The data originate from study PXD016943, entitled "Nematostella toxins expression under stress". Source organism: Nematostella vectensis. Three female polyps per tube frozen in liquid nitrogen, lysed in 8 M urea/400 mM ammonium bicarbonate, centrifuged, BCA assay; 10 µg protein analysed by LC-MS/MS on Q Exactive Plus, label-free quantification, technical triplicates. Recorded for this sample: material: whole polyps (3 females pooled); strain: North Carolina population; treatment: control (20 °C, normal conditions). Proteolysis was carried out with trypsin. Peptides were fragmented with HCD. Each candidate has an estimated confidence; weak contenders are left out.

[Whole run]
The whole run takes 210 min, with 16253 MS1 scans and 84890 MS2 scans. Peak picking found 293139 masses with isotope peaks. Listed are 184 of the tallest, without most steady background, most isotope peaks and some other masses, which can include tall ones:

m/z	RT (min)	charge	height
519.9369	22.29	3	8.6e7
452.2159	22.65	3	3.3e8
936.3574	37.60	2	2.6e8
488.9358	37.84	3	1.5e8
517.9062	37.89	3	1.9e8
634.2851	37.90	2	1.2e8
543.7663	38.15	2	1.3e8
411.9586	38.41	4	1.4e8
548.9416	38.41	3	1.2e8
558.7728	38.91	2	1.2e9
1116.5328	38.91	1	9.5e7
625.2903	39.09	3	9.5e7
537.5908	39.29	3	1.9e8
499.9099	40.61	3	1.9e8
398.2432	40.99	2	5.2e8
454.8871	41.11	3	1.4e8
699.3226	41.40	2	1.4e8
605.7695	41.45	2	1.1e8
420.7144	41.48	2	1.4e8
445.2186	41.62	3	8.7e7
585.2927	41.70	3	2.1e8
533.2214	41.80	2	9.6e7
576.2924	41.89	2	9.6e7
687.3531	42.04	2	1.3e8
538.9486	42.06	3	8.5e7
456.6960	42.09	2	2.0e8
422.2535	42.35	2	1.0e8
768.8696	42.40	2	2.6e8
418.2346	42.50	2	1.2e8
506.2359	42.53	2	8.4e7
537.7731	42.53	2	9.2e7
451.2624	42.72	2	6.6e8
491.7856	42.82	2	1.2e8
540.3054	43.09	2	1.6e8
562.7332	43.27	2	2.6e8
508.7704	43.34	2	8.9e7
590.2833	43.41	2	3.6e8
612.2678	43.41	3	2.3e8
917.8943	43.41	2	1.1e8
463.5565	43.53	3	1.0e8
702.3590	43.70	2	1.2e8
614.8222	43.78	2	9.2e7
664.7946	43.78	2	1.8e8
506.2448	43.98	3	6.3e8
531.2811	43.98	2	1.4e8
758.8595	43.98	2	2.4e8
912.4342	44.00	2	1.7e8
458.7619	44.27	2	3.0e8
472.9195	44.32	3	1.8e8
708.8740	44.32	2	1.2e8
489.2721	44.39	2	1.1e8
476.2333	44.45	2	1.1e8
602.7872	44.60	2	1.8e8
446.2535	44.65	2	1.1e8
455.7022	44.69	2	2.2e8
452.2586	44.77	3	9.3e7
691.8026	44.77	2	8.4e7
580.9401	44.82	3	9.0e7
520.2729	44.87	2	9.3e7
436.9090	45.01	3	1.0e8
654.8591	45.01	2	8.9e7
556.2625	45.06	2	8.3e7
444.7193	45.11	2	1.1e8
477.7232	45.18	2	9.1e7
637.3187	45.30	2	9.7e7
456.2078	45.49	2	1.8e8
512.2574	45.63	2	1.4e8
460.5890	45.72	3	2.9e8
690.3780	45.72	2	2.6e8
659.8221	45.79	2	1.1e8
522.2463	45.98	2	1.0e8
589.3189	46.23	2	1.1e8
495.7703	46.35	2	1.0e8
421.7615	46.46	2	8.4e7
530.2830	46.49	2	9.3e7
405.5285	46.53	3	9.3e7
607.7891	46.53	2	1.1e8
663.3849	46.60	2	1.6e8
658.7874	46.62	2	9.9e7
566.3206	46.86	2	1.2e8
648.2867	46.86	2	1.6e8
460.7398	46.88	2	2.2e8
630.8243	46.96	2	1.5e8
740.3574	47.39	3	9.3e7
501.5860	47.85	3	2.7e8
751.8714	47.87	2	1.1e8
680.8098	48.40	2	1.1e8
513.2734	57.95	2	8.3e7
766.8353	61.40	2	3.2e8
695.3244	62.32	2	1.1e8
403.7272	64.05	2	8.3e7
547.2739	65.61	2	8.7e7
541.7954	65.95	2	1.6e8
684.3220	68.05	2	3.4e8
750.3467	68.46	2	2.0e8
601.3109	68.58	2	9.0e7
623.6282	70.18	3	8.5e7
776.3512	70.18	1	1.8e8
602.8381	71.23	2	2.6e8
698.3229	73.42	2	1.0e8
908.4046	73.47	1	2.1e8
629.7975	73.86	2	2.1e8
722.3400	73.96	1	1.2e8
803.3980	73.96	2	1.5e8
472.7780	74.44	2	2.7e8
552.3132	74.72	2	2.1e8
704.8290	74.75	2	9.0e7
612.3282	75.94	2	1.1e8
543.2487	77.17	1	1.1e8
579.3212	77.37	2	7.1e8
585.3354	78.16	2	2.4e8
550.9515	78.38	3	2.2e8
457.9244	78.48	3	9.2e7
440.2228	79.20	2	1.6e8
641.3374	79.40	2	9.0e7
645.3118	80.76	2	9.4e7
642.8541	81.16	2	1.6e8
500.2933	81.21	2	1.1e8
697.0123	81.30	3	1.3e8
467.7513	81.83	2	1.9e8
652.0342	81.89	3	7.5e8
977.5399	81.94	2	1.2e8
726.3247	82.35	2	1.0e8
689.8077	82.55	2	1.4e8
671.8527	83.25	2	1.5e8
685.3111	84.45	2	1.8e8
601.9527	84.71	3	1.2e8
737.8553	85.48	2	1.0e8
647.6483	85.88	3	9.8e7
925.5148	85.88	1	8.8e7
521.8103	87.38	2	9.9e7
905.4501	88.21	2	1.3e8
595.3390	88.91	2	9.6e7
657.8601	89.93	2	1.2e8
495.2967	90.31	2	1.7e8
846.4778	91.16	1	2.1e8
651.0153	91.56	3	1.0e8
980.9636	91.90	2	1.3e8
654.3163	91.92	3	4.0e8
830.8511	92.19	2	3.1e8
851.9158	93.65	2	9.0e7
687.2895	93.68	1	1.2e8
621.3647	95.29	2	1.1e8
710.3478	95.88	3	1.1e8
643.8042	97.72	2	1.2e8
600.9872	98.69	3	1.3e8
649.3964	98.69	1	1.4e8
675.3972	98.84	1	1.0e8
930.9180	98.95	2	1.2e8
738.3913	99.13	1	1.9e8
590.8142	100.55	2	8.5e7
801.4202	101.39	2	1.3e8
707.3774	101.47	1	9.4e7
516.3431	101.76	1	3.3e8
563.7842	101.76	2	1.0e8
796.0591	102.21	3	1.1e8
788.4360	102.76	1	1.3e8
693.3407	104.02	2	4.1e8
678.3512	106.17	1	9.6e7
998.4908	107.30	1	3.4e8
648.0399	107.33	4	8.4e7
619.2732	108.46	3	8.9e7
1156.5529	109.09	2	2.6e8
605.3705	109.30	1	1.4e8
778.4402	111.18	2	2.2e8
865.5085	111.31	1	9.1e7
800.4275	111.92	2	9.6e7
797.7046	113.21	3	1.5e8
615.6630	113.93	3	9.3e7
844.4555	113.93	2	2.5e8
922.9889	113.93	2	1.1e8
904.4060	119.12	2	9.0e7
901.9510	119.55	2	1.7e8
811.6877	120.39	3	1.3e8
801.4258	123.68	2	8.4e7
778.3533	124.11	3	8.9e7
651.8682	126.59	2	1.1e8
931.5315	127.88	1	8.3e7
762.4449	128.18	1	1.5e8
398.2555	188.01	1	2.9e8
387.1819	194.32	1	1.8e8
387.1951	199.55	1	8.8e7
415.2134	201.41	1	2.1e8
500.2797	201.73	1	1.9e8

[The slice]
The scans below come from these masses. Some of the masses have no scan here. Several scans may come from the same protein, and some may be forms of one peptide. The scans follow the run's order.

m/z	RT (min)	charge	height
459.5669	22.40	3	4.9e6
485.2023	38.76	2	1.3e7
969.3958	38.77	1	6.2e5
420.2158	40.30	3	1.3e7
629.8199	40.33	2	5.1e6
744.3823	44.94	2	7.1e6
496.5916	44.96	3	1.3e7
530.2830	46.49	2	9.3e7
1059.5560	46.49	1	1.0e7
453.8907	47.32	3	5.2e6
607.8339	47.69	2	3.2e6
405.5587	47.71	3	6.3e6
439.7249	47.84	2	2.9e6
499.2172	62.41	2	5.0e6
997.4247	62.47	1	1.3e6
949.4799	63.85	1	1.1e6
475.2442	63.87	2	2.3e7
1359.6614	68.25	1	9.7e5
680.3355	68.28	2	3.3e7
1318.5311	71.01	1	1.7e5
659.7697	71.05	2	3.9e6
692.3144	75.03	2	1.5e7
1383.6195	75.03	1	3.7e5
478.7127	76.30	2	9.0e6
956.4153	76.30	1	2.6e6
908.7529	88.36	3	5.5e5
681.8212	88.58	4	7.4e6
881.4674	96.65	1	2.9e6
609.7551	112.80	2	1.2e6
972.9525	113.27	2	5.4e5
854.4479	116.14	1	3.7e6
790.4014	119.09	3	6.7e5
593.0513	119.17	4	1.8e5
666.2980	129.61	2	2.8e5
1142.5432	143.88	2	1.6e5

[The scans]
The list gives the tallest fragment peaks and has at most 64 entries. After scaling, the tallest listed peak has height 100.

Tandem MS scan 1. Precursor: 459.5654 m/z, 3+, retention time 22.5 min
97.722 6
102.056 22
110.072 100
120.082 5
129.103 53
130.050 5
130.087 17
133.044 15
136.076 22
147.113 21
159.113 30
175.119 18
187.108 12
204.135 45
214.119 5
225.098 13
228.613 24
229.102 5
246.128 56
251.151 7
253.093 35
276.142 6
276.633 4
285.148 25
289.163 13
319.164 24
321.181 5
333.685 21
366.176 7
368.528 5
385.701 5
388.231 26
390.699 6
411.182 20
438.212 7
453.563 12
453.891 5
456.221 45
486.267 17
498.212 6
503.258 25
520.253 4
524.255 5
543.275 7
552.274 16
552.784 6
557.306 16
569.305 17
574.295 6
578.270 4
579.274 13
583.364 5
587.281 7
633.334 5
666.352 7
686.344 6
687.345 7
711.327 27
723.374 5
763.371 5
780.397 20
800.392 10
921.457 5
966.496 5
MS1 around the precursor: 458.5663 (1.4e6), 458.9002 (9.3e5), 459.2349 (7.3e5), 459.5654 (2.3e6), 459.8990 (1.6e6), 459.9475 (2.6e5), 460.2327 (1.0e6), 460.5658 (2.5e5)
Peak labels: {"y1": 147.113, "y2": 204.135, "y3": 319.164, "y4": 456.221, "y4^2": 228.613, "y5": 569.305, "y6": 666.352, "y6^2": 333.685, "y7": 723.374, "y8": 780.397, "y8^2": 390.699, "y10": 966.496, "y11^2": 552.274, "b3": 411.182, "b4": 498.212, "b7": 711.327, "b9": 921.457, "b11^2": 587.281, "y1-H2O": 129.103, "y1-NH3": 130.087, "y2-NH3": 187.108, "y4-H2O": 438.212, "y8-NH3": 763.371, "y11-H2O^2": 543.275, "b5-H2O": 579.274, "b11-H2O^2": 578.270, "a1": 133.044, "a2": 246.128, "precursor-H2O^3": 453.563, "precursor-NH3^3": 453.891, "internal VGG": 214.119, "internal HS": 225.098, "internal LH": 251.151, "internal HD": 253.093, "internal LHD": 366.176, "internal PLHDG": 520.253, "imm. H": 110.072}
Match: C[+57.0215]LHSVGGPLHDGK
Reliability: 99%

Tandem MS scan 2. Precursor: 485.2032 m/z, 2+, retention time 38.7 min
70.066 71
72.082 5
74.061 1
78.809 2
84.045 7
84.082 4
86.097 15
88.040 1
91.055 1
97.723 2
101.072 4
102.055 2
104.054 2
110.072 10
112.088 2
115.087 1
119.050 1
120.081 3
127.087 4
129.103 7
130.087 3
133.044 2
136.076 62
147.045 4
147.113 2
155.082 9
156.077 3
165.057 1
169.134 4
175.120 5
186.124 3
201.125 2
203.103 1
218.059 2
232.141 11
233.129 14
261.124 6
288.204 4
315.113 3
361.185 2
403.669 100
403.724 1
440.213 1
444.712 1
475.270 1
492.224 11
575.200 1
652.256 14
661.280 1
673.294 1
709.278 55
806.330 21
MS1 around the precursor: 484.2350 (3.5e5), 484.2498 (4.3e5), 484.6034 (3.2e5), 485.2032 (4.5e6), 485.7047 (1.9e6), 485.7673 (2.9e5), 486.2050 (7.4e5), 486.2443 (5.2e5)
Peak labels: {"y1": 175.120, "y2": 232.141, "y3": 361.185, "y4": 492.224, "y5": 652.256, "y6": 709.278, "y7": 806.330, "y7^2": 403.669, "b2": 261.124, "a2": 233.129, "internal PG-CO": 127.087, "internal PG": 155.082, "internal GC[+57.0215]": 218.059, "internal PGC[+57.0215]": 315.113, "internal PGC[+57.0215]ME": 575.200, "imm. P": 70.066, "imm. E-H2O": 84.045, "imm. E": 102.055, "imm. M": 104.054, "imm. R-NH3": 112.088, "imm. C(cam)": 133.044, "imm. Y": 136.076}
Match: YPGC[+57.0215]MEGR
Reliability: 99%

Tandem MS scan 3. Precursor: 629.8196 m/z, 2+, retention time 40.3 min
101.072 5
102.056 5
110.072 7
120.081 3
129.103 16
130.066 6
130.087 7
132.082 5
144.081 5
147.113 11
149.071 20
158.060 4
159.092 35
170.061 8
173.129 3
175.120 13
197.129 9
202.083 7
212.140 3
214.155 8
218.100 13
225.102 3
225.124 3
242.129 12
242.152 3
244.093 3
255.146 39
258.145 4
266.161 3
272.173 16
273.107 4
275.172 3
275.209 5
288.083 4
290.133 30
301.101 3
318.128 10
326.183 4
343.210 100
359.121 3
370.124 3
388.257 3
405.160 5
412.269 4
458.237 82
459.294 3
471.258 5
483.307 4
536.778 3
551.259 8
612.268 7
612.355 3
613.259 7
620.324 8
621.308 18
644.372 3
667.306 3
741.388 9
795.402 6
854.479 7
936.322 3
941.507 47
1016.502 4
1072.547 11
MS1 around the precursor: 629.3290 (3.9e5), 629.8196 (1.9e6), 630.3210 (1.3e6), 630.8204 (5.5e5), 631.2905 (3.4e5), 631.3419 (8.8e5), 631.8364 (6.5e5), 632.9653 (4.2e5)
Peak labels: {"y1": 147.113, "y2": 275.209, "y3": 412.269, "y4": 483.307, "y6": 741.388, "y7": 854.479, "y8": 941.507, "y8^2": 471.258, "y9": 1072.547, "y9^2": 536.778, "b2": 318.128, "b3": 405.160, "y1-H2O": 129.103, "y1-NH3": 130.087, "a2": 290.133, "precursor-NH3^2": 621.308, "imm. E": 102.056, "imm. H": 110.072, "imm. W": 159.092}
Match: WMSLEEAHKK
Reliability: 99%

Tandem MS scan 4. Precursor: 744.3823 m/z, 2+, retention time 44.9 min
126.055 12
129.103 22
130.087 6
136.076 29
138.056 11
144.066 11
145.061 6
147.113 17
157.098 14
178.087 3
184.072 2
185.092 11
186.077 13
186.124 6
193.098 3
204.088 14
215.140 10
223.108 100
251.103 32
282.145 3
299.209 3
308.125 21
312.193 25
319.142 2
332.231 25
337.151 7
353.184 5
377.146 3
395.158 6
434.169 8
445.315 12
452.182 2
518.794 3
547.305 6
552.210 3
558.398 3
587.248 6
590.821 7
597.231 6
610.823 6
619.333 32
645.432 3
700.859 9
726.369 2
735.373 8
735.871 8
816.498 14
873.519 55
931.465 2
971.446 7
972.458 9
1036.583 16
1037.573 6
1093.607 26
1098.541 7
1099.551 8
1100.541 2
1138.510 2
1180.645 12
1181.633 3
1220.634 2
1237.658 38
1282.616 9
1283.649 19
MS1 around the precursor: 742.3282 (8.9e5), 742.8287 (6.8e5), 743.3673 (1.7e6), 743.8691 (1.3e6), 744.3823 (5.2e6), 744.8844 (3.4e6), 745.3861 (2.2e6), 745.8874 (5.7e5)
Peak labels: {"y1": 147.113, "y3": 332.231, "y4": 445.315, "y5": 558.398, "y6": 645.432, "y8": 816.498, "y9": 873.519, "y10": 1036.583, "y10^2": 518.794, "y11": 1093.607, "y11^2": 547.305, "y12": 1180.645, "y12^2": 590.821, "y13": 1237.658, "y13^2": 619.333, "y14^2": 700.859, "b2": 251.103, "b3": 308.125, "b4": 395.158, "b5": 452.182, "y1-H2O": 129.103, "y1-NH3": 130.087, "y13-NH3": 1220.634, "y13-NH3^2": 610.823, "b4-H2O": 377.146, "b5-H2O": 434.169, "b6-H2O": 597.231, "a2": 223.108, "precursor-H2O^2": 735.373, "precursor-NH3^2": 735.871, "internal GS": 145.061, "internal GK": 186.124, "internal LGK": 299.209, "imm. Y": 136.076}
Match: SYGSGYGGNSLLGKK
Reliability: 99%

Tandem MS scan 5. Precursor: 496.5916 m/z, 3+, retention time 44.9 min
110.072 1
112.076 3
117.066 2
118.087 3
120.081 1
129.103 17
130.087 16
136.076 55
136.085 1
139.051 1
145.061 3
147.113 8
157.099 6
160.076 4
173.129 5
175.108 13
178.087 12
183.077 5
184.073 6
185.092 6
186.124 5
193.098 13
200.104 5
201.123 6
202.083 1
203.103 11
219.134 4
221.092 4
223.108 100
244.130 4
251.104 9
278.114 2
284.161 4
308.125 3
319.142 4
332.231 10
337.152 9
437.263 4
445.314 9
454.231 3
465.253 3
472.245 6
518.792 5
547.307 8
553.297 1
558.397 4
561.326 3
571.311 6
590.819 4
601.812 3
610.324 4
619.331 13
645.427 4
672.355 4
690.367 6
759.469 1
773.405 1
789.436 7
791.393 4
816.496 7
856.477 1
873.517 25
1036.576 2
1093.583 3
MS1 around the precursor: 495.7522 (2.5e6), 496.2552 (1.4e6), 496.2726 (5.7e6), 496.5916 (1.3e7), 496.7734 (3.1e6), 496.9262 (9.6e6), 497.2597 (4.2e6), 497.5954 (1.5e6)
The same neutral mass as scan 4, at another charge and at about the same time. The peaks in common include that scan's y6, y8, y9, y10, y10^2, y11^2, y12^2 and y13^2.
Peak labels: {"y1": 147.113, "y3": 332.231, "y4": 445.314, "y5": 558.397, "y6": 645.427, "y7": 759.469, "y8": 816.496, "y9": 873.517, "y9^2": 437.263, "y10": 1036.576, "y10^2": 518.792, "y11^2": 547.307, "y12^2": 590.819, "y13^2": 619.331, "b2": 251.104, "b3": 308.125, "y1-H2O": 129.103, "y1-NH3": 130.087, "y9-NH3": 856.477, "y13-H2O^2": 610.324, "a2": 223.108, "internal GS-CO": 117.066, "internal GS": 145.061, "internal SL-CO": 173.129, "internal NS-H2O": 184.073, "internal GK": 186.124, "internal YG-CO": 193.098, "internal SL": 201.123, "internal NS": 202.083, "internal YG": 221.092, "internal GYG": 278.114, "imm. Y": 136.076}
Match: SYGSGYGGNSLLGKK
Reliability: 99%

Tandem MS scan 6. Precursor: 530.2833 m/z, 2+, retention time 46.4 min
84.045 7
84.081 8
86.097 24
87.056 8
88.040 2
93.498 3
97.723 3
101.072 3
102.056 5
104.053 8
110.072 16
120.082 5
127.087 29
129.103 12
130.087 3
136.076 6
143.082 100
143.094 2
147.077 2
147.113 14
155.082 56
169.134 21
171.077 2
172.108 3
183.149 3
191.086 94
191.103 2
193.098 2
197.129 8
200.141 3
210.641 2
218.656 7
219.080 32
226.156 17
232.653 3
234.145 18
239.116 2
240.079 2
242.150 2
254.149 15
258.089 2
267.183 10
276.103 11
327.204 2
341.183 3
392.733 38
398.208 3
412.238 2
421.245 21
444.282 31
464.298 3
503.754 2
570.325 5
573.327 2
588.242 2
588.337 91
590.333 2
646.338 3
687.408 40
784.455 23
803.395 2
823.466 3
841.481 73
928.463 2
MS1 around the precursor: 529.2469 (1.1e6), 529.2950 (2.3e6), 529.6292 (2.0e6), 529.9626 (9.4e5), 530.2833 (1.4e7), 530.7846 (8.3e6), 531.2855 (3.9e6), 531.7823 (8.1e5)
Peak labels: {"y1": 147.113, "y2": 234.145, "y4": 444.282, "y6": 588.337, "y7": 687.408, "y8": 784.455, "y8^2": 392.733, "y9": 841.481, "y9^2": 421.245, "b2": 219.080, "b3": 276.103, "y1-H2O": 129.103, "y1-NH3": 130.087, "y6-H2O": 570.325, "y9-H2O": 823.466, "y9-H2O^2": 412.238, "b3-H2O": 258.089, "a2": 191.086, "internal GP-CO": 127.087, "internal GP": 155.082, "internal PV-CO": 169.134, "internal PV": 197.129, "internal GPV": 254.149, "internal PVGS": 341.183, "imm. K-NH3": 84.081, "imm. L/I": 86.097, "imm. M": 104.053}
Match: SMGPVGSPISK
Reliability: 99%

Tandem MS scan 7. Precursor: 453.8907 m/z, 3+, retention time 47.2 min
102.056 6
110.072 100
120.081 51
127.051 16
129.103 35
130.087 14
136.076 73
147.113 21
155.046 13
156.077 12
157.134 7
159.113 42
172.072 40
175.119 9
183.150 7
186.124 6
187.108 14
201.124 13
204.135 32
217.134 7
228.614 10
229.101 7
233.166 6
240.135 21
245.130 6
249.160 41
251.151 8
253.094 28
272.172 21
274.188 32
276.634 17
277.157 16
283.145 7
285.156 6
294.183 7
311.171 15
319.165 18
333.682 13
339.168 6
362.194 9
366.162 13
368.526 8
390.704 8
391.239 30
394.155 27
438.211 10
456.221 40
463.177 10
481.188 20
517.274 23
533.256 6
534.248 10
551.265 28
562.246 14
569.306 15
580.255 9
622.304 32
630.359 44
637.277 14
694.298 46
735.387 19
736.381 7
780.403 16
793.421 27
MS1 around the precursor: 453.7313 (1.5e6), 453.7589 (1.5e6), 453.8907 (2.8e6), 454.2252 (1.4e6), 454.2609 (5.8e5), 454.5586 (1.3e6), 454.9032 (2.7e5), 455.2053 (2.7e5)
Against scan 1, the neutral mass is about 17.02 Da lighter. Shared peaks include that scan's y2, y3, y4, y4^2, y5, y6^2, y8 and y8^2. Shifted by that mass: scan 1's b3 to 394.155, b4 to 481.188, b7 to 694.298.
Peak labels: {"y1": 147.113, "y2": 204.135, "y3": 319.165, "y4": 456.221, "y4^2": 228.614, "y5": 569.306, "y5^2": 285.156, "y6^2": 333.682, "y7^2": 362.194, "y8": 780.403, "y8^2": 390.704, "y11^3": 368.526, "b3": 394.155, "b4": 481.188, "b5": 580.255, "b6": 637.277, "b7": 694.298, "y1-H2O": 129.103, "y1-NH3": 130.087, "y2-H2O": 186.124, "y2-NH3": 187.108, "y4-H2O": 438.211, "b4-H2O": 463.177, "b5-H2O": 562.246, "a2": 229.101, "a3": 366.162, "internal VGGP": 311.171, "imm. H": 110.072}
Match: C[+39.9949]LHSVGGPLHDGK
Reliability: 70%

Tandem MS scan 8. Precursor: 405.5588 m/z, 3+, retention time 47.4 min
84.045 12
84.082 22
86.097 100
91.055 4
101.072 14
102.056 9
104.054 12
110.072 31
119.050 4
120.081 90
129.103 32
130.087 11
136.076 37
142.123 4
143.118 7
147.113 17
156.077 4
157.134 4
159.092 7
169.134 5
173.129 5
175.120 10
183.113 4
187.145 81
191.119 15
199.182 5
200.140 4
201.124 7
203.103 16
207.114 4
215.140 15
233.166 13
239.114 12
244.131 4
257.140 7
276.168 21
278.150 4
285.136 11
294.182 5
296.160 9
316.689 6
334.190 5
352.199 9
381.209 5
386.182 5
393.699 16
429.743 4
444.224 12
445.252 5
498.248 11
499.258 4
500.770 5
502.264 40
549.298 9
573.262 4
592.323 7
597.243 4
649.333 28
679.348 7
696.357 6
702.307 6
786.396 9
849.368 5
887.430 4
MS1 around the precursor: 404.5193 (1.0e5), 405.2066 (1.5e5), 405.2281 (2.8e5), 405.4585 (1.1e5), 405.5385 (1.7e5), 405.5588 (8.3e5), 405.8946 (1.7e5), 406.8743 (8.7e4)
Peak labels: {"y1": 175.120, "y2": 276.168, "y4": 502.264, "y5": 649.333, "y6": 786.396, "y6^2": 393.699, "y7^2": 444.224, "y8^2": 500.770, "b2": 215.140, "a2": 187.145, "internal TH": 239.114, "internal HF-CO": 257.140, "internal HF": 285.136, "internal ITH-H2O": 334.190, "internal ITH": 352.199, "internal THF": 386.182, "imm. E-H2O": 84.045, "imm. L/I": 86.097, "imm. E": 102.056, "imm. H": 110.072, "imm. F": 120.081}
Match: TLITHFPETR
Reliability: 99%

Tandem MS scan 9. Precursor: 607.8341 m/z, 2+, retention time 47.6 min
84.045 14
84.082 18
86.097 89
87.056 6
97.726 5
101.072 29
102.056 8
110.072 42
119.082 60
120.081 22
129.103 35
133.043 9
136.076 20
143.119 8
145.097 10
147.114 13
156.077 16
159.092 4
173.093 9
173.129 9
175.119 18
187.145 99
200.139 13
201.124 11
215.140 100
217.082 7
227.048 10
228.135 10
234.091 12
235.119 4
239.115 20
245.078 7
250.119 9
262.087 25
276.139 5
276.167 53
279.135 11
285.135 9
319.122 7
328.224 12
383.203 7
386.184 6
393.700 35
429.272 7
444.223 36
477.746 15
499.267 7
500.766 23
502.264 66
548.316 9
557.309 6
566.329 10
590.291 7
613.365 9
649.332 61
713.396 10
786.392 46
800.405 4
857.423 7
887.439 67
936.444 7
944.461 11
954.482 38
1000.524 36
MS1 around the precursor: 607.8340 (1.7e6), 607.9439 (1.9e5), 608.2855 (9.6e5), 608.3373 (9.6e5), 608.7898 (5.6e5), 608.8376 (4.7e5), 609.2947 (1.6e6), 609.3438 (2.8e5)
The same neutral mass as scan 8, in a different charge state and at about the same time. Recurring here: that scan's y1, y2, y4, y5, y6, y6^2, y7^2 and y8^2.
Peak labels: {"y1": 175.119, "y2": 276.167, "y4": 502.264, "y5": 649.332, "y6": 786.392, "y6^2": 393.700, "y7": 887.439, "y7^2": 444.223, "y8": 1000.524, "y8^2": 500.766, "y9^2": 557.309, "b2": 215.140, "b3": 328.224, "b4": 429.272, "b5": 566.329, "b6": 713.396, "b5-H2O": 548.316, "a2": 187.145, "internal TH": 239.115, "internal HF": 285.135, "internal THF": 386.184, "internal ITHF": 499.267, "imm. E-H2O": 84.045, "imm. L/I": 86.097, "imm. E": 102.056, "imm. H": 110.072, "imm. F": 120.081}
Match: TLITHFPETR
Reliability: 99%

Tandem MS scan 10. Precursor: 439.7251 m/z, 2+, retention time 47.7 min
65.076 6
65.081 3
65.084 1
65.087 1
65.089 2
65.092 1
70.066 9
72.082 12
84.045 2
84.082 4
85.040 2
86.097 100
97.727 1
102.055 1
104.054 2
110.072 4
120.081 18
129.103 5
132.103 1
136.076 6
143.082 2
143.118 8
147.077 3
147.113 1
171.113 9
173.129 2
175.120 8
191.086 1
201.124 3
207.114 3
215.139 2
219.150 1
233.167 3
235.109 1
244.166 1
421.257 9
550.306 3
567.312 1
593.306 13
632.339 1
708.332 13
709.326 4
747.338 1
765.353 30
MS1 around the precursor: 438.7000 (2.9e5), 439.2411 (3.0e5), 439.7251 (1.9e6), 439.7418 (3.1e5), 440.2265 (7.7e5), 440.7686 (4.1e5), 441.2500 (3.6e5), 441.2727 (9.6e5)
Peak labels: {"y1": 175.120, "y3": 421.257, "y5": 593.306, "y6": 708.332, "y7": 765.353, "b2": 171.113, "y7-H2O": 747.338, "a2": 143.118, "imm. V": 72.082, "imm. L/I": 86.097, "imm. F": 120.081}
Match: LGDGDFVR
Reliability: 98%

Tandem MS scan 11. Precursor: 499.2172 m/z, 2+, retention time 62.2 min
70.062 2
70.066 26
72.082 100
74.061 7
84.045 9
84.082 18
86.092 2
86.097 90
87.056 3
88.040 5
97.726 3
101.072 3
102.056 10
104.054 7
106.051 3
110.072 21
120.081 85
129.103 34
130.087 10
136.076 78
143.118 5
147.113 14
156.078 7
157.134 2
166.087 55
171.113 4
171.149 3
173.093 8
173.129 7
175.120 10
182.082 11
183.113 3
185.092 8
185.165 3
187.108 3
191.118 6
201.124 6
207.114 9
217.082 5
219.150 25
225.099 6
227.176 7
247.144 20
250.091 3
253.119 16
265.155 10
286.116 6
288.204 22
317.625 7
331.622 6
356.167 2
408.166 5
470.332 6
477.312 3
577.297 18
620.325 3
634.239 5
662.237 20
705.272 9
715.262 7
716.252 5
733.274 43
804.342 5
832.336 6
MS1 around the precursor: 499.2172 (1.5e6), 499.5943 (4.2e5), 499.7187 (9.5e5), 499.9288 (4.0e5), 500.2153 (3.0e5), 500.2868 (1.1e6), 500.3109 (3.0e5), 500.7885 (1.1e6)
Peak labels: {"y1": 166.087, "y2": 265.155, "b2": 225.099, "b4^2": 250.091, "b5": 662.237, "b5^2": 331.622, "b6": 733.274, "b7": 832.336, "y2-H2O": 247.144, "b6-H2O": 715.262, "b6-NH3": 716.252, "b7-NH3^2": 408.166, "a5": 634.239, "a7": 804.342, "internal AV-CO": 143.118, "internal AV": 171.113, "imm. V": 72.082, "imm. N": 87.056, "imm. H": 110.072, "imm. F": 120.081, "imm. Y": 136.076}
Match: HSNC[+57.0215]YAVF
Reliability: 95%

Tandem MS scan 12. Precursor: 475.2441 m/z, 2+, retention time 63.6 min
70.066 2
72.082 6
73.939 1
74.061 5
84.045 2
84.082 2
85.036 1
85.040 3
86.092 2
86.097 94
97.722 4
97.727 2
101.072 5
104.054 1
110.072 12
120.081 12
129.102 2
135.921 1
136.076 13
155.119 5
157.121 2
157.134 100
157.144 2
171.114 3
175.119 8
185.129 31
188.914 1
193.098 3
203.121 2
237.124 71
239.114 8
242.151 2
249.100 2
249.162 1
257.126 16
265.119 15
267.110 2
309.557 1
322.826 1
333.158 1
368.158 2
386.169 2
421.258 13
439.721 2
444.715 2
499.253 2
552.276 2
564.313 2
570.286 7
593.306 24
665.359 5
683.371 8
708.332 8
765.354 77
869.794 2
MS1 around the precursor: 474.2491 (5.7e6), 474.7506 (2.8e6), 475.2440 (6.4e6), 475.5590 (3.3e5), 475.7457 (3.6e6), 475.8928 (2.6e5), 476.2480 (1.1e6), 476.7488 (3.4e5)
Compared with scan 10, this peptide measures about 71.04 Da heavier. Shared peaks include that scan's y1, y3, y5, y6 and y7. Moved by the same mass: that scan's b2 to 242.151 (b3 here).
Peak labels: {"y1": 175.119, "y3": 421.258, "y5": 593.306, "y6": 708.332, "y7": 765.354, "y8^2": 439.721, "b2": 185.129, "b3": 242.151, "a2": 157.134, "internal LG": 171.114, "imm. V": 72.082, "imm. L/I": 86.097, "imm. F": 120.081}
Match: ALGDGDFVR
Reliability: 99%

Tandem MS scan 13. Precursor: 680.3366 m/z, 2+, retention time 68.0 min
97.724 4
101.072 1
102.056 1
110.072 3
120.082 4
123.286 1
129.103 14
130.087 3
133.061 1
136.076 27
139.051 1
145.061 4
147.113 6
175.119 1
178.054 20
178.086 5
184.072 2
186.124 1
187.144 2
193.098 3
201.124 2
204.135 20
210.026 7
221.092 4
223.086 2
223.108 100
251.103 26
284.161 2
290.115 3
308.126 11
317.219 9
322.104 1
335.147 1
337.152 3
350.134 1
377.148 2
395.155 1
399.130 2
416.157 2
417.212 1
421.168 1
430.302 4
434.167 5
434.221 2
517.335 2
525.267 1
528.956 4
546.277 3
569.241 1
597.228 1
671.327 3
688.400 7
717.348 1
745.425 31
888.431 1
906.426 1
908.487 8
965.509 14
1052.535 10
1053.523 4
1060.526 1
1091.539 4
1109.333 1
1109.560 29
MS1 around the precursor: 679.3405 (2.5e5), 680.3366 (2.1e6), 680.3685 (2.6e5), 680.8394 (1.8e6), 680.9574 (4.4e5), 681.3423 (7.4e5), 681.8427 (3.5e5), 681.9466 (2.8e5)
Against scan 4, this peptide measures about 128.09 Da lighter. Shared peaks include scan 4's b2, b3, b4 and y1. Shifted by that mass: scan 4's y3 to 204.135 (y2 here), y4 to 317.219 (y3 here), y5 to 430.302 (y4 here), y6 to 517.335 (y5 here), y8 to 688.400 (y7 here).
Peak labels: {"y1": 147.113, "y2": 204.135, "y3": 317.219, "y4": 430.302, "y5": 517.335, "y7": 688.400, "y8": 745.425, "y9": 908.487, "y10": 965.509, "y11": 1052.535, "y12": 1109.560, "b2": 251.103, "b3": 308.126, "b4": 395.155, "y1-H2O": 129.103, "y1-NH3": 130.087, "y2-H2O": 186.124, "y12-H2O^2": 546.277, "b3-H2O": 290.115, "b4-H2O": 377.148, "b5-H2O": 434.167, "b6-H2O": 597.228, "a2": 223.108, "precursor-H2O^2": 671.327, "internal GS": 145.061, "internal YG-CO": 193.098, "internal SL": 201.124, "internal YG": 221.092, "imm. Y": 136.076}
Match: SYGSGYGGNSLLGK
Reliability: 99%

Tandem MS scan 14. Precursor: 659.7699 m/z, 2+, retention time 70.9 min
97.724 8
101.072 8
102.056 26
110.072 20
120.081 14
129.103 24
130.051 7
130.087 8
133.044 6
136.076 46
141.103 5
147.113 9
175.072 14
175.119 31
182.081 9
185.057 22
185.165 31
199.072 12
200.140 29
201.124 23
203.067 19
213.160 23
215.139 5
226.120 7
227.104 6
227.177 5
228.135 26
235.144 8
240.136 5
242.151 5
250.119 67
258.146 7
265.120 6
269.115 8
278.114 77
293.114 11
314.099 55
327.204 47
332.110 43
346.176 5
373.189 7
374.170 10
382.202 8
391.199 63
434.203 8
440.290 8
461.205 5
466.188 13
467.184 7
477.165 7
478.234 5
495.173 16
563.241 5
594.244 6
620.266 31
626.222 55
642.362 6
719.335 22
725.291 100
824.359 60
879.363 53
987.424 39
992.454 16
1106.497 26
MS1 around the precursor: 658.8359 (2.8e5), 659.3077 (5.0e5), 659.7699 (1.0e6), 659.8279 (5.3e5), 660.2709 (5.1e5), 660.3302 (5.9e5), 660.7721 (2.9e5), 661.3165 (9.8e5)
Peak labels: {"y1": 175.119, "y3": 466.188, "y4": 626.222, "y5": 725.291, "y6": 824.359, "y7": 987.424, "b2": 203.067, "b3": 332.110, "b4": 495.173, "b5": 594.244, "b2-H2O": 185.057, "b3-H2O": 314.099, "b4-H2O": 477.165, "a2": 175.072, "imm. E": 102.056, "imm. C(cam)": 133.044, "imm. Y": 136.076}
Match: DSEYVVC[+57.0215]C[+57.0215]MR
Reliability: 99%

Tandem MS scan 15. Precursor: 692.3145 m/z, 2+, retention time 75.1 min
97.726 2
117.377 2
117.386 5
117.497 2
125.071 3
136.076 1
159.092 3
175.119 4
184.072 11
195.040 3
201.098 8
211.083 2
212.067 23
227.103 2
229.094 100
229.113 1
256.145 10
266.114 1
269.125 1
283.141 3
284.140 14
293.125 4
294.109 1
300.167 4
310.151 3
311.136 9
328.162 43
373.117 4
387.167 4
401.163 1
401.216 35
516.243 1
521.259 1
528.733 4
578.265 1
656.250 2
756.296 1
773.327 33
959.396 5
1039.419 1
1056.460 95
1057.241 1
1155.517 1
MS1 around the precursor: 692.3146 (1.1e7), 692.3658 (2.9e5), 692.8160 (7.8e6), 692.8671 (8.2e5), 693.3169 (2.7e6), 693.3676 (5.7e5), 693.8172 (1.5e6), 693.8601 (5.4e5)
Peak labels: {"y1": 175.119, "y3": 401.216, "y4": 516.243, "y6": 773.327, "y6^2": 387.167, "y8": 1056.460, "y8^2": 528.733, "y9^2": 578.265, "b2": 229.094, "b3": 328.162, "y6-NH3": 756.296, "b2-H2O": 211.083, "b2-NH3": 212.067, "b3-H2O": 310.151, "b3-NH3": 311.136, "a2": 201.098, "a3": 300.167, "internal PE": 227.103, "internal PW-CO": 256.145, "internal PW": 284.140, "internal PC[+57.0215]D": 373.117, "internal PWPC[+57.0215]D": 656.250, "imm. W": 159.092}
Match: NNVPWPC[+57.0215]DPER
Reliability: 99%

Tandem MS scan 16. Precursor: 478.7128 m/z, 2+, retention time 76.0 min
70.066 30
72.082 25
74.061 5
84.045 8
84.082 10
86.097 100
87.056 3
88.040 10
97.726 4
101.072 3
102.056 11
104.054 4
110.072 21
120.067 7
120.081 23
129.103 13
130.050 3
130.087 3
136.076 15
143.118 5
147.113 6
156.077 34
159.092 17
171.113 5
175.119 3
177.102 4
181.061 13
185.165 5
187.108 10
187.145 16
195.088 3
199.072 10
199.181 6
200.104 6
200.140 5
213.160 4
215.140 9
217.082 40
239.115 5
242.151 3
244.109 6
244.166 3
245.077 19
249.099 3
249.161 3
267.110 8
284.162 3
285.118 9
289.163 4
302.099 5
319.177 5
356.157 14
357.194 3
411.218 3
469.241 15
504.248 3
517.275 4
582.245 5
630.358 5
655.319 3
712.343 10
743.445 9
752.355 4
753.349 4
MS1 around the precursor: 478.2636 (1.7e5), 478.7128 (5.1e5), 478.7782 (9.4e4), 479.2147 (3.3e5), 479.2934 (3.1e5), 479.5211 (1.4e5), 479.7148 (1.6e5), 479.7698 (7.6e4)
Peak labels: {"y1": 156.077, "y2": 285.118, "y3": 356.157, "y4": 469.241, "y5": 655.319, "y6": 712.343, "b2": 245.077, "b3": 302.099, "y2-H2O": 267.110, "a1": 88.040, "a2": 217.082, "internal GW": 244.109, "internal GWL": 357.194, "imm. E-H2O": 84.045, "imm. L/I": 86.097, "imm. E": 102.056, "imm. H": 110.072, "imm. W": 159.092}
Match: DEGWLAEH
Reliability: 99%

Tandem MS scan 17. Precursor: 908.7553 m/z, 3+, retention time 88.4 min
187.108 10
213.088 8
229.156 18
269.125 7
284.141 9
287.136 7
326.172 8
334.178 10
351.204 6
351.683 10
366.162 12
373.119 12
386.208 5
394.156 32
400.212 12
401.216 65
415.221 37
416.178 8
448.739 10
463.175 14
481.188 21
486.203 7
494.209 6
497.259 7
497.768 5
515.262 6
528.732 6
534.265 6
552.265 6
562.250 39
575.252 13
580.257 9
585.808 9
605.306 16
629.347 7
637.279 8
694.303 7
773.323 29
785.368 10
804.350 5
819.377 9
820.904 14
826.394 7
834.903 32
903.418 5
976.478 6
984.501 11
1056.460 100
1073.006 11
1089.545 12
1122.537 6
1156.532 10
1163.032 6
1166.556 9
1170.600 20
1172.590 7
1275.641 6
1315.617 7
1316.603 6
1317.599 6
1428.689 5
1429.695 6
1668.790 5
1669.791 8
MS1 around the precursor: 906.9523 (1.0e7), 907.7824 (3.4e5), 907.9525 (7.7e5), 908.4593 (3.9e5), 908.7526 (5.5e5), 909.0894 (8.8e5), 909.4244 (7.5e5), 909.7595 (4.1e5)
Peak labels: {"y3": 401.216, "y6": 773.323, "y8": 1056.460, "y8^2": 528.732, "y19^2": 1073.006, "y20^2": 1122.537, "b3": 394.156, "b4": 481.188, "b5": 580.257, "b6": 637.279, "b7": 694.303, "b11": 1156.532, "b15^2": 785.368, "b16": 1668.790, "b16^2": 834.903, "b18^2": 976.478, "y2-NH3": 287.136, "b4-H2O": 463.175, "b5-H2O": 562.250, "b16-NH3^2": 826.394, "a3": 366.162, "a5": 552.265, "internal SV": 187.108, "internal DP": 213.088, "internal PW": 284.141, "internal PC[+57.0215]D": 373.119, "b16 M+1": 1669.791}
Match: C[+39.9949]LHSVGGPLHDGKNNVPWPC[+57.0215]DPER
Reliability: 40%

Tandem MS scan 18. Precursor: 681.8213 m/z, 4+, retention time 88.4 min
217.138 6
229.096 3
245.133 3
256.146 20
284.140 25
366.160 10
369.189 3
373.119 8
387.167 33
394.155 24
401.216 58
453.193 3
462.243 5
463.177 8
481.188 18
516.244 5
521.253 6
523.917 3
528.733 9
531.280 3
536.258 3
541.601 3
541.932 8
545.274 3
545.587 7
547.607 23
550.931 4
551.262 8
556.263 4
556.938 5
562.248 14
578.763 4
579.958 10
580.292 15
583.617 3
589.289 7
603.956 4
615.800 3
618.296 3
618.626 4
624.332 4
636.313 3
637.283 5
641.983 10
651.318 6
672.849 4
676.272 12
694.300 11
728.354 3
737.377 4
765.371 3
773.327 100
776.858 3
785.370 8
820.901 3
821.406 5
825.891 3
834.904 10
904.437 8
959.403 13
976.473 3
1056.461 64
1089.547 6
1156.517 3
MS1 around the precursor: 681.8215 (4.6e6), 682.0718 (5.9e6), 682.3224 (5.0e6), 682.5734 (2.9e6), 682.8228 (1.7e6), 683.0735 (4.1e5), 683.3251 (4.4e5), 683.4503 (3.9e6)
Compared with scan 15, the neutral mass is about 1340.64 Da heavier. The peaks in common include that scan's y3, y4, y6, y6^2, y8 and y8^2.
Peak labels: {"y3": 401.216, "y4": 516.244, "y5": 676.272, "y6": 773.327, "y6^2": 387.167, "y7": 959.403, "y8": 1056.461, "y8^2": 528.733, "b3": 394.155, "b4": 481.188, "b6": 637.283, "b7": 694.300, "b9": 904.437, "b10^2": 521.253, "b11": 1156.517, "b11^2": 578.763, "b14^2": 728.354, "b15^2": 785.370, "b15^3": 523.917, "b16^2": 834.904, "b16^3": 556.938, "b17^3": 589.289, "b18^2": 976.473, "b18^3": 651.318, "b4-H2O": 463.177, "b5-H2O": 562.248, "b15-NH3^2": 776.858, "b16-H2O^2": 825.891, "a3": 366.160, "a4": 453.193, "internal NN": 229.096, "internal PW-CO": 256.146, "internal PW": 284.140, "internal PC[+57.0215]D": 373.119}
Match: C[+39.9949]LHSVGGPLHDGKNNVPWPC[+57.0215]DPER
Reliability: 70%

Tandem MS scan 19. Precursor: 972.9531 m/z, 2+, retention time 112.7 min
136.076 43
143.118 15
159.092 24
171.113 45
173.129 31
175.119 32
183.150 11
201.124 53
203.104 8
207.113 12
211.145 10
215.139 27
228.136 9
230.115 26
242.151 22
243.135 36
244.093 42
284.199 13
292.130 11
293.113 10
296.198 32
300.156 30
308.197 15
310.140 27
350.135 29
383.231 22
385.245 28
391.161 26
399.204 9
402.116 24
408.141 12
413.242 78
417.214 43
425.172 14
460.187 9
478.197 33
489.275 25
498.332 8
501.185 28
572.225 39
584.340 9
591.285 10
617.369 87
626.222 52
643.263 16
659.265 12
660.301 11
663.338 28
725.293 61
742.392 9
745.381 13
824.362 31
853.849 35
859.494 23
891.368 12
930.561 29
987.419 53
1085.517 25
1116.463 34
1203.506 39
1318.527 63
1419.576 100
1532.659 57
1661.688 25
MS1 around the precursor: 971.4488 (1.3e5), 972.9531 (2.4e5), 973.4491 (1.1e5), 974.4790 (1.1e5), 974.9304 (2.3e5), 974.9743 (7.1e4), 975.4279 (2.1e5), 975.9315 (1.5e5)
Relative to scan 14, the neutral mass is about 626.37 Da heavier. Shared peaks include that scan's y1, y4, y5, y6 and y7.
Peak labels: {"y1": 175.119, "y4": 626.222, "y5": 725.293, "y6": 824.362, "y7": 987.419, "y8": 1116.463, "y9": 1203.506, "y10": 1318.527, "y11": 1419.576, "y12": 1532.659, "y13": 1661.688, "b2": 171.113, "b3": 284.199, "b4": 413.242, "b7": 742.392, "a2": 143.118, "a4": 385.245, "internal LT": 215.139, "internal IE": 243.135, "internal EY": 293.113, "internal GIE": 300.156, "imm. Y": 136.076}
Match: IGIELTDSEYVVC[+57.0215]C[+57.0215]MR
Reliability: 99%

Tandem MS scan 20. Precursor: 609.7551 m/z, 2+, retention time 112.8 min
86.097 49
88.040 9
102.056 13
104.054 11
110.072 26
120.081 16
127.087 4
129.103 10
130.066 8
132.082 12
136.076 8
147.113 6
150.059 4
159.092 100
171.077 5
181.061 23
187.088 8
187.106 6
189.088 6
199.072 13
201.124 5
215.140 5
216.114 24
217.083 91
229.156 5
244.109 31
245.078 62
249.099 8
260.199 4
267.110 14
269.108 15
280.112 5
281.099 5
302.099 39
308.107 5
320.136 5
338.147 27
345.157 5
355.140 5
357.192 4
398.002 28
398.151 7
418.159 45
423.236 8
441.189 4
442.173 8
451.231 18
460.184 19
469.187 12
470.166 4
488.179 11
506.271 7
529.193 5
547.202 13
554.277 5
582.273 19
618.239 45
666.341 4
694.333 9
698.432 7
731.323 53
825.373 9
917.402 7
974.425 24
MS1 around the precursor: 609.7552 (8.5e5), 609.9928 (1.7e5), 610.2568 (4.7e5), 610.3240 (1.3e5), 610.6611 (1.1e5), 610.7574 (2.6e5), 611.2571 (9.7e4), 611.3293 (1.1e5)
Against scan 16, this peptide measures about 262.08 Da heavier. Shared peaks include that scan's b2 and b3. Moved by the same mass: that scan's y1 to 418.159 (y3 here), y2 to 547.202 (y4 here), y3 to 618.239 (y5 here), y4 to 731.323 (y6 here), y5 to 917.402 (y7 here).
Peak labels: {"y1": 150.059, "y2": 281.099, "y3": 418.159, "y4": 547.202, "y5": 618.239, "y6": 731.323, "y7": 917.402, "y8": 974.425, "b2": 245.078, "b3": 302.099, "b4": 488.179, "y4-H2O": 529.193, "b4-H2O": 470.166, "a1": 88.040, "a2": 217.083, "a4": 460.184, "internal GW-CO": 216.114, "internal GW": 244.109, "internal EH-H2O": 249.099, "internal EH": 267.110, "internal HM": 269.108, "internal AEH-H2O": 320.136, "internal AEH": 338.147, "internal GWL": 357.192, "internal EHM": 398.151, "internal LAEH": 451.231, "internal AEHM": 469.187, "imm. L/I": 86.097, "imm. E": 102.056, "imm. M": 104.054, "imm. H": 110.072, "imm. W": 159.092}
Match: DEGWLAEHMM
Reliability: 99%

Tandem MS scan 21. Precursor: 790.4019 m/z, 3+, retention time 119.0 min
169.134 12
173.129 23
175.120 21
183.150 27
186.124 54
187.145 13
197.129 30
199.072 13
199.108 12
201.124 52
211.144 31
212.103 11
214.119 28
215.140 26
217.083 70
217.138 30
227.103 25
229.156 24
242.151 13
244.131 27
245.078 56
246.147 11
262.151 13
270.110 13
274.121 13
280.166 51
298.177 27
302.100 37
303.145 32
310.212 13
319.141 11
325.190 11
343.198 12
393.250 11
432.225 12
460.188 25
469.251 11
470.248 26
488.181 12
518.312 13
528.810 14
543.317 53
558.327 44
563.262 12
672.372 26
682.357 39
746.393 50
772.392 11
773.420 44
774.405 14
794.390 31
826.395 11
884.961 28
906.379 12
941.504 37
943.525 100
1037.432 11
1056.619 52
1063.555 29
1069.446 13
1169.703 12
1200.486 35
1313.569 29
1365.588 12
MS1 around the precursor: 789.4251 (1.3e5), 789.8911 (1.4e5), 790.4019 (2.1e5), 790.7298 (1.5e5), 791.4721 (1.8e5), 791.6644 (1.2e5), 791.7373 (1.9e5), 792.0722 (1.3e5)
Relative to scan 20, the neutral mass is about 1150.69 Da heavier. The peaks in common include that scan's b2, b3 and b4.
Peak labels: {"y5": 558.327, "y6": 672.372, "y7": 773.420, "y9": 943.525, "y10": 1056.619, "y10^2": 528.810, "y11": 1169.703, "y16^2": 884.961, "y17^2": 941.504, "b2": 245.078, "b3": 302.100, "b4": 488.181, "b9": 1069.446, "b10": 1200.486, "b11": 1313.569, "a2": 217.083, "a4": 460.188}
Match: DEGWLAEHMMILGLTNPEGKK
Reliability: 99%

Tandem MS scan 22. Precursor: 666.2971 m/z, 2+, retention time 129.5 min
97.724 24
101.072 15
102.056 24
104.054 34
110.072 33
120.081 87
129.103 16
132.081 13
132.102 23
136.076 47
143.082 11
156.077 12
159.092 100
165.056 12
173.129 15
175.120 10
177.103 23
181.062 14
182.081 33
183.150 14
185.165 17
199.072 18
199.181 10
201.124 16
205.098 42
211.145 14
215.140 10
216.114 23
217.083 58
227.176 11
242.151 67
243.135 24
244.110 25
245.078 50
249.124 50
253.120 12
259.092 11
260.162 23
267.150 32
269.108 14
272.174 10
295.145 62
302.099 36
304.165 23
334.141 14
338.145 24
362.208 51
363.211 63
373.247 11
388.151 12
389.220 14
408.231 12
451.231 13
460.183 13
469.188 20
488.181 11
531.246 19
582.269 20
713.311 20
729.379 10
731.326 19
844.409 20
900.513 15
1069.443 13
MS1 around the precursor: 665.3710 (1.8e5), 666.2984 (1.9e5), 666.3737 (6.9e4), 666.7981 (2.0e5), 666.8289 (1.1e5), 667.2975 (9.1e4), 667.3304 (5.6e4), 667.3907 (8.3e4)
Relative to scan 20, the neutral mass is about 113.08 Da heavier. The peaks in common include that scan's b2, b3 and b4. Shifted by that mass: that scan's y3 to 531.246 (y4 here), y5 to 731.326 (y6 here), y6 to 844.409 (y7 here).
Peak labels: {"y1": 132.102, "y4": 531.246, "y6": 731.326, "y7": 844.409, "b2": 245.078, "b3": 302.099, "b4": 488.181, "b9": 1069.443, "y6-H2O": 713.311, "a2": 217.083, "a4": 460.183, "internal AEH": 338.145, "internal LAEH": 451.231, "internal AEHM": 469.188, "imm. E": 102.056, "imm. M": 104.054, "imm. H": 110.072, "imm. W": 159.092}
Match: DEGWLAEHMMI
Reliability: 99%

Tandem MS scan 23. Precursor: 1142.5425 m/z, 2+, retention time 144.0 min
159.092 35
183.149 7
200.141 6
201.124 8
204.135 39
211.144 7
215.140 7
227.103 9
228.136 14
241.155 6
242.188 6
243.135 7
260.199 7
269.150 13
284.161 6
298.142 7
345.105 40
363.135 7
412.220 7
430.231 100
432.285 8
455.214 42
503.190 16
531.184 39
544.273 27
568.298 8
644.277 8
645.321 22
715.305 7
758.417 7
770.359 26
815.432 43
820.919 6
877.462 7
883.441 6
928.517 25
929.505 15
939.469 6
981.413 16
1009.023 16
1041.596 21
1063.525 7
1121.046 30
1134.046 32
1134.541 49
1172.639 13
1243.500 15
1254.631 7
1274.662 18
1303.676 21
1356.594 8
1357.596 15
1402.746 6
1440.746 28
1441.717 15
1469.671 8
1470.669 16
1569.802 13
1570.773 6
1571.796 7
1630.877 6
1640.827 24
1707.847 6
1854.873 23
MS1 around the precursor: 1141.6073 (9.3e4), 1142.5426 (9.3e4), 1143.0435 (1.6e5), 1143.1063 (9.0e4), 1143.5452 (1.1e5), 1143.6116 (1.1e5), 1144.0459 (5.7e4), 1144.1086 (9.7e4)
Peak labels: {"y2": 204.135, "y4": 430.231, "y5": 544.273, "y6": 645.321, "y7": 758.417, "y8": 815.432, "y9": 928.517, "y10": 1041.596, "y11": 1172.639, "y12": 1303.676, "y13": 1440.746, "y14": 1569.802, "y15": 1640.827, "y15^2": 820.919, "y16^2": 877.462, "y19^2": 1063.525, "b3": 345.105, "b4": 531.184, "b5": 644.277, "b6": 715.305, "b8": 981.413, "b10": 1243.500, "b11": 1356.594, "b12": 1469.671, "b16": 1854.873, "y4-H2O": 412.220, "a4": 503.190, "precursor-NH3^2": 1134.046, "internal LT": 215.140, "internal PE": 227.103, "imm. W": 159.092, "precursor-NH3^2 M+1": 1134.541}
Match: [+43.0058]-DEGWLAEHMMILGLTNPEGK
Reliability: 85%

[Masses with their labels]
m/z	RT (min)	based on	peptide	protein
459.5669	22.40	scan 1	C[+57.0215]LHSVGGPLHDGK	phosphoenolpyruvate carboxykinase (GTP) (A7S417)
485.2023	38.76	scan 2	YPGC[+57.0215]MEGR	phosphoenolpyruvate carboxykinase (GTP) (A7S417)
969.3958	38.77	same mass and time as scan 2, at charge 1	YPGC[+57.0215]MEGR	phosphoenolpyruvate carboxykinase (GTP) (A7S417)
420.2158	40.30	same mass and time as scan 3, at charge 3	WMSLEEAHKK	phosphoenolpyruvate carboxykinase (GTP) (A7S417)
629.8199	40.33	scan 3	WMSLEEAHKK	phosphoenolpyruvate carboxykinase (GTP) (A7S417)
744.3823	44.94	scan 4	SYGSGYGGNSLLGKK	phosphoenolpyruvate carboxykinase (GTP) (A7S417)
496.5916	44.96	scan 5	SYGSGYGGNSLLGKK	phosphoenolpyruvate carboxykinase (GTP) (A7S417)
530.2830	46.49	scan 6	SMGPVGSPISK	phosphoenolpyruvate carboxykinase (GTP) (A7S417)
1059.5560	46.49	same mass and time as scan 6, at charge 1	SMGPVGSPISK	phosphoenolpyruvate carboxykinase (GTP) (A7S417)
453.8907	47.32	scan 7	C[+39.9949]LHSVGGPLHDGK (uncertain)	phosphoenolpyruvate carboxykinase (GTP) (A7S417), if the peptide is right
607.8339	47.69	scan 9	TLITHFPETR	phosphoenolpyruvate carboxykinase (GTP) (A7S417)
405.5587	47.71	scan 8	TLITHFPETR	phosphoenolpyruvate carboxykinase (GTP) (A7S417)
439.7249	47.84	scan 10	LGDGDFVR	phosphoenolpyruvate carboxykinase (GTP) (A7S417)
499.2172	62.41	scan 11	HSNC[+57.0215]YAVF	phosphoenolpyruvate carboxykinase (GTP) (A7S417)
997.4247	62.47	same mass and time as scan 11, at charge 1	HSNC[+57.0215]YAVF	phosphoenolpyruvate carboxykinase (GTP) (A7S417)
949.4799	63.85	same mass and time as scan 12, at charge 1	ALGDGDFVR	phosphoenolpyruvate carboxykinase (GTP) (A7S417)
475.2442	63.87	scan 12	ALGDGDFVR	phosphoenolpyruvate carboxykinase (GTP) (A7S417)
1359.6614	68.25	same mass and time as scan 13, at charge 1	SYGSGYGGNSLLGK	phosphoenolpyruvate carboxykinase (GTP) (A7S417)
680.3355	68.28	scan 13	SYGSGYGGNSLLGK	phosphoenolpyruvate carboxykinase (GTP) (A7S417)
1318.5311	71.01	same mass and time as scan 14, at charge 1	DSEYVVC[+57.0215]C[+57.0215]MR	phosphoenolpyruvate carboxykinase (GTP) (A7S417)
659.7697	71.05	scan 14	DSEYVVC[+57.0215]C[+57.0215]MR	phosphoenolpyruvate carboxykinase (GTP) (A7S417)
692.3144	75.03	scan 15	NNVPWPC[+57.0215]DPER	phosphoenolpyruvate carboxykinase (GTP) (A7S417)
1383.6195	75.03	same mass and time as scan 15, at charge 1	NNVPWPC[+57.0215]DPER	phosphoenolpyruvate carboxykinase (GTP) (A7S417)
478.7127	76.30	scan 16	DEGWLAEH	phosphoenolpyruvate carboxykinase (GTP) (A7S417)
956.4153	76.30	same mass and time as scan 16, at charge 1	DEGWLAEH	phosphoenolpyruvate carboxykinase (GTP) (A7S417)
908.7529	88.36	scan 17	C[+39.9949]LHSVGGPLHDGKNNVPWPC[+57.0215]DPER (only a guess)	phosphoenolpyruvate carboxykinase (GTP) (A7S417), if the peptide is right
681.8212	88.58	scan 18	C[+39.9949]LHSVGGPLHDGKNNVPWPC[+57.0215]DPER (uncertain)	phosphoenolpyruvate carboxykinase (GTP) (A7S417), if the peptide is right
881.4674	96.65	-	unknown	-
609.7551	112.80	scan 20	DEGWLAEHMM	phosphoenolpyruvate carboxykinase (GTP) (A7S417)
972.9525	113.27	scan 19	IGIELTDSEYVVC[+57.0215]C[+57.0215]MR	phosphoenolpyruvate carboxykinase (GTP) (A7S417)
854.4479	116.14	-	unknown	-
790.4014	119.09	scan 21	DEGWLAEHMMILGLTNPEGKK	phosphoenolpyruvate carboxykinase (GTP) (A7S417)
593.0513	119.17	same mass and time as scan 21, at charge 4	DEGWLAEHMMILGLTNPEGKK	phosphoenolpyruvate carboxykinase (GTP) (A7S417)
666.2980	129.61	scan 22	DEGWLAEHMMI	phosphoenolpyruvate carboxykinase (GTP) (A7S417)
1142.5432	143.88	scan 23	[+43.0058]-DEGWLAEHMMILGLTNPEGK	phosphoenolpyruvate carboxykinase (GTP) (A7S417)

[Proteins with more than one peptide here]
- Scans 1, 2, 3, 4, 5, 6, 8, 9, 10, 11, 12, 13, 14, 15, 16, 19, 20, 21, 22 and 23: 18 peptides of phosphoenolpyruvate carboxykinase (GTP) (NEMVEDRAFT_v1g166171, A7S417). These scans cover residues 68-75, 112-121, 127-134, 142-168, 180-222, 226-240 and 253-273 of its 627 residues. Scans 7, 17 and 18 may belong here too.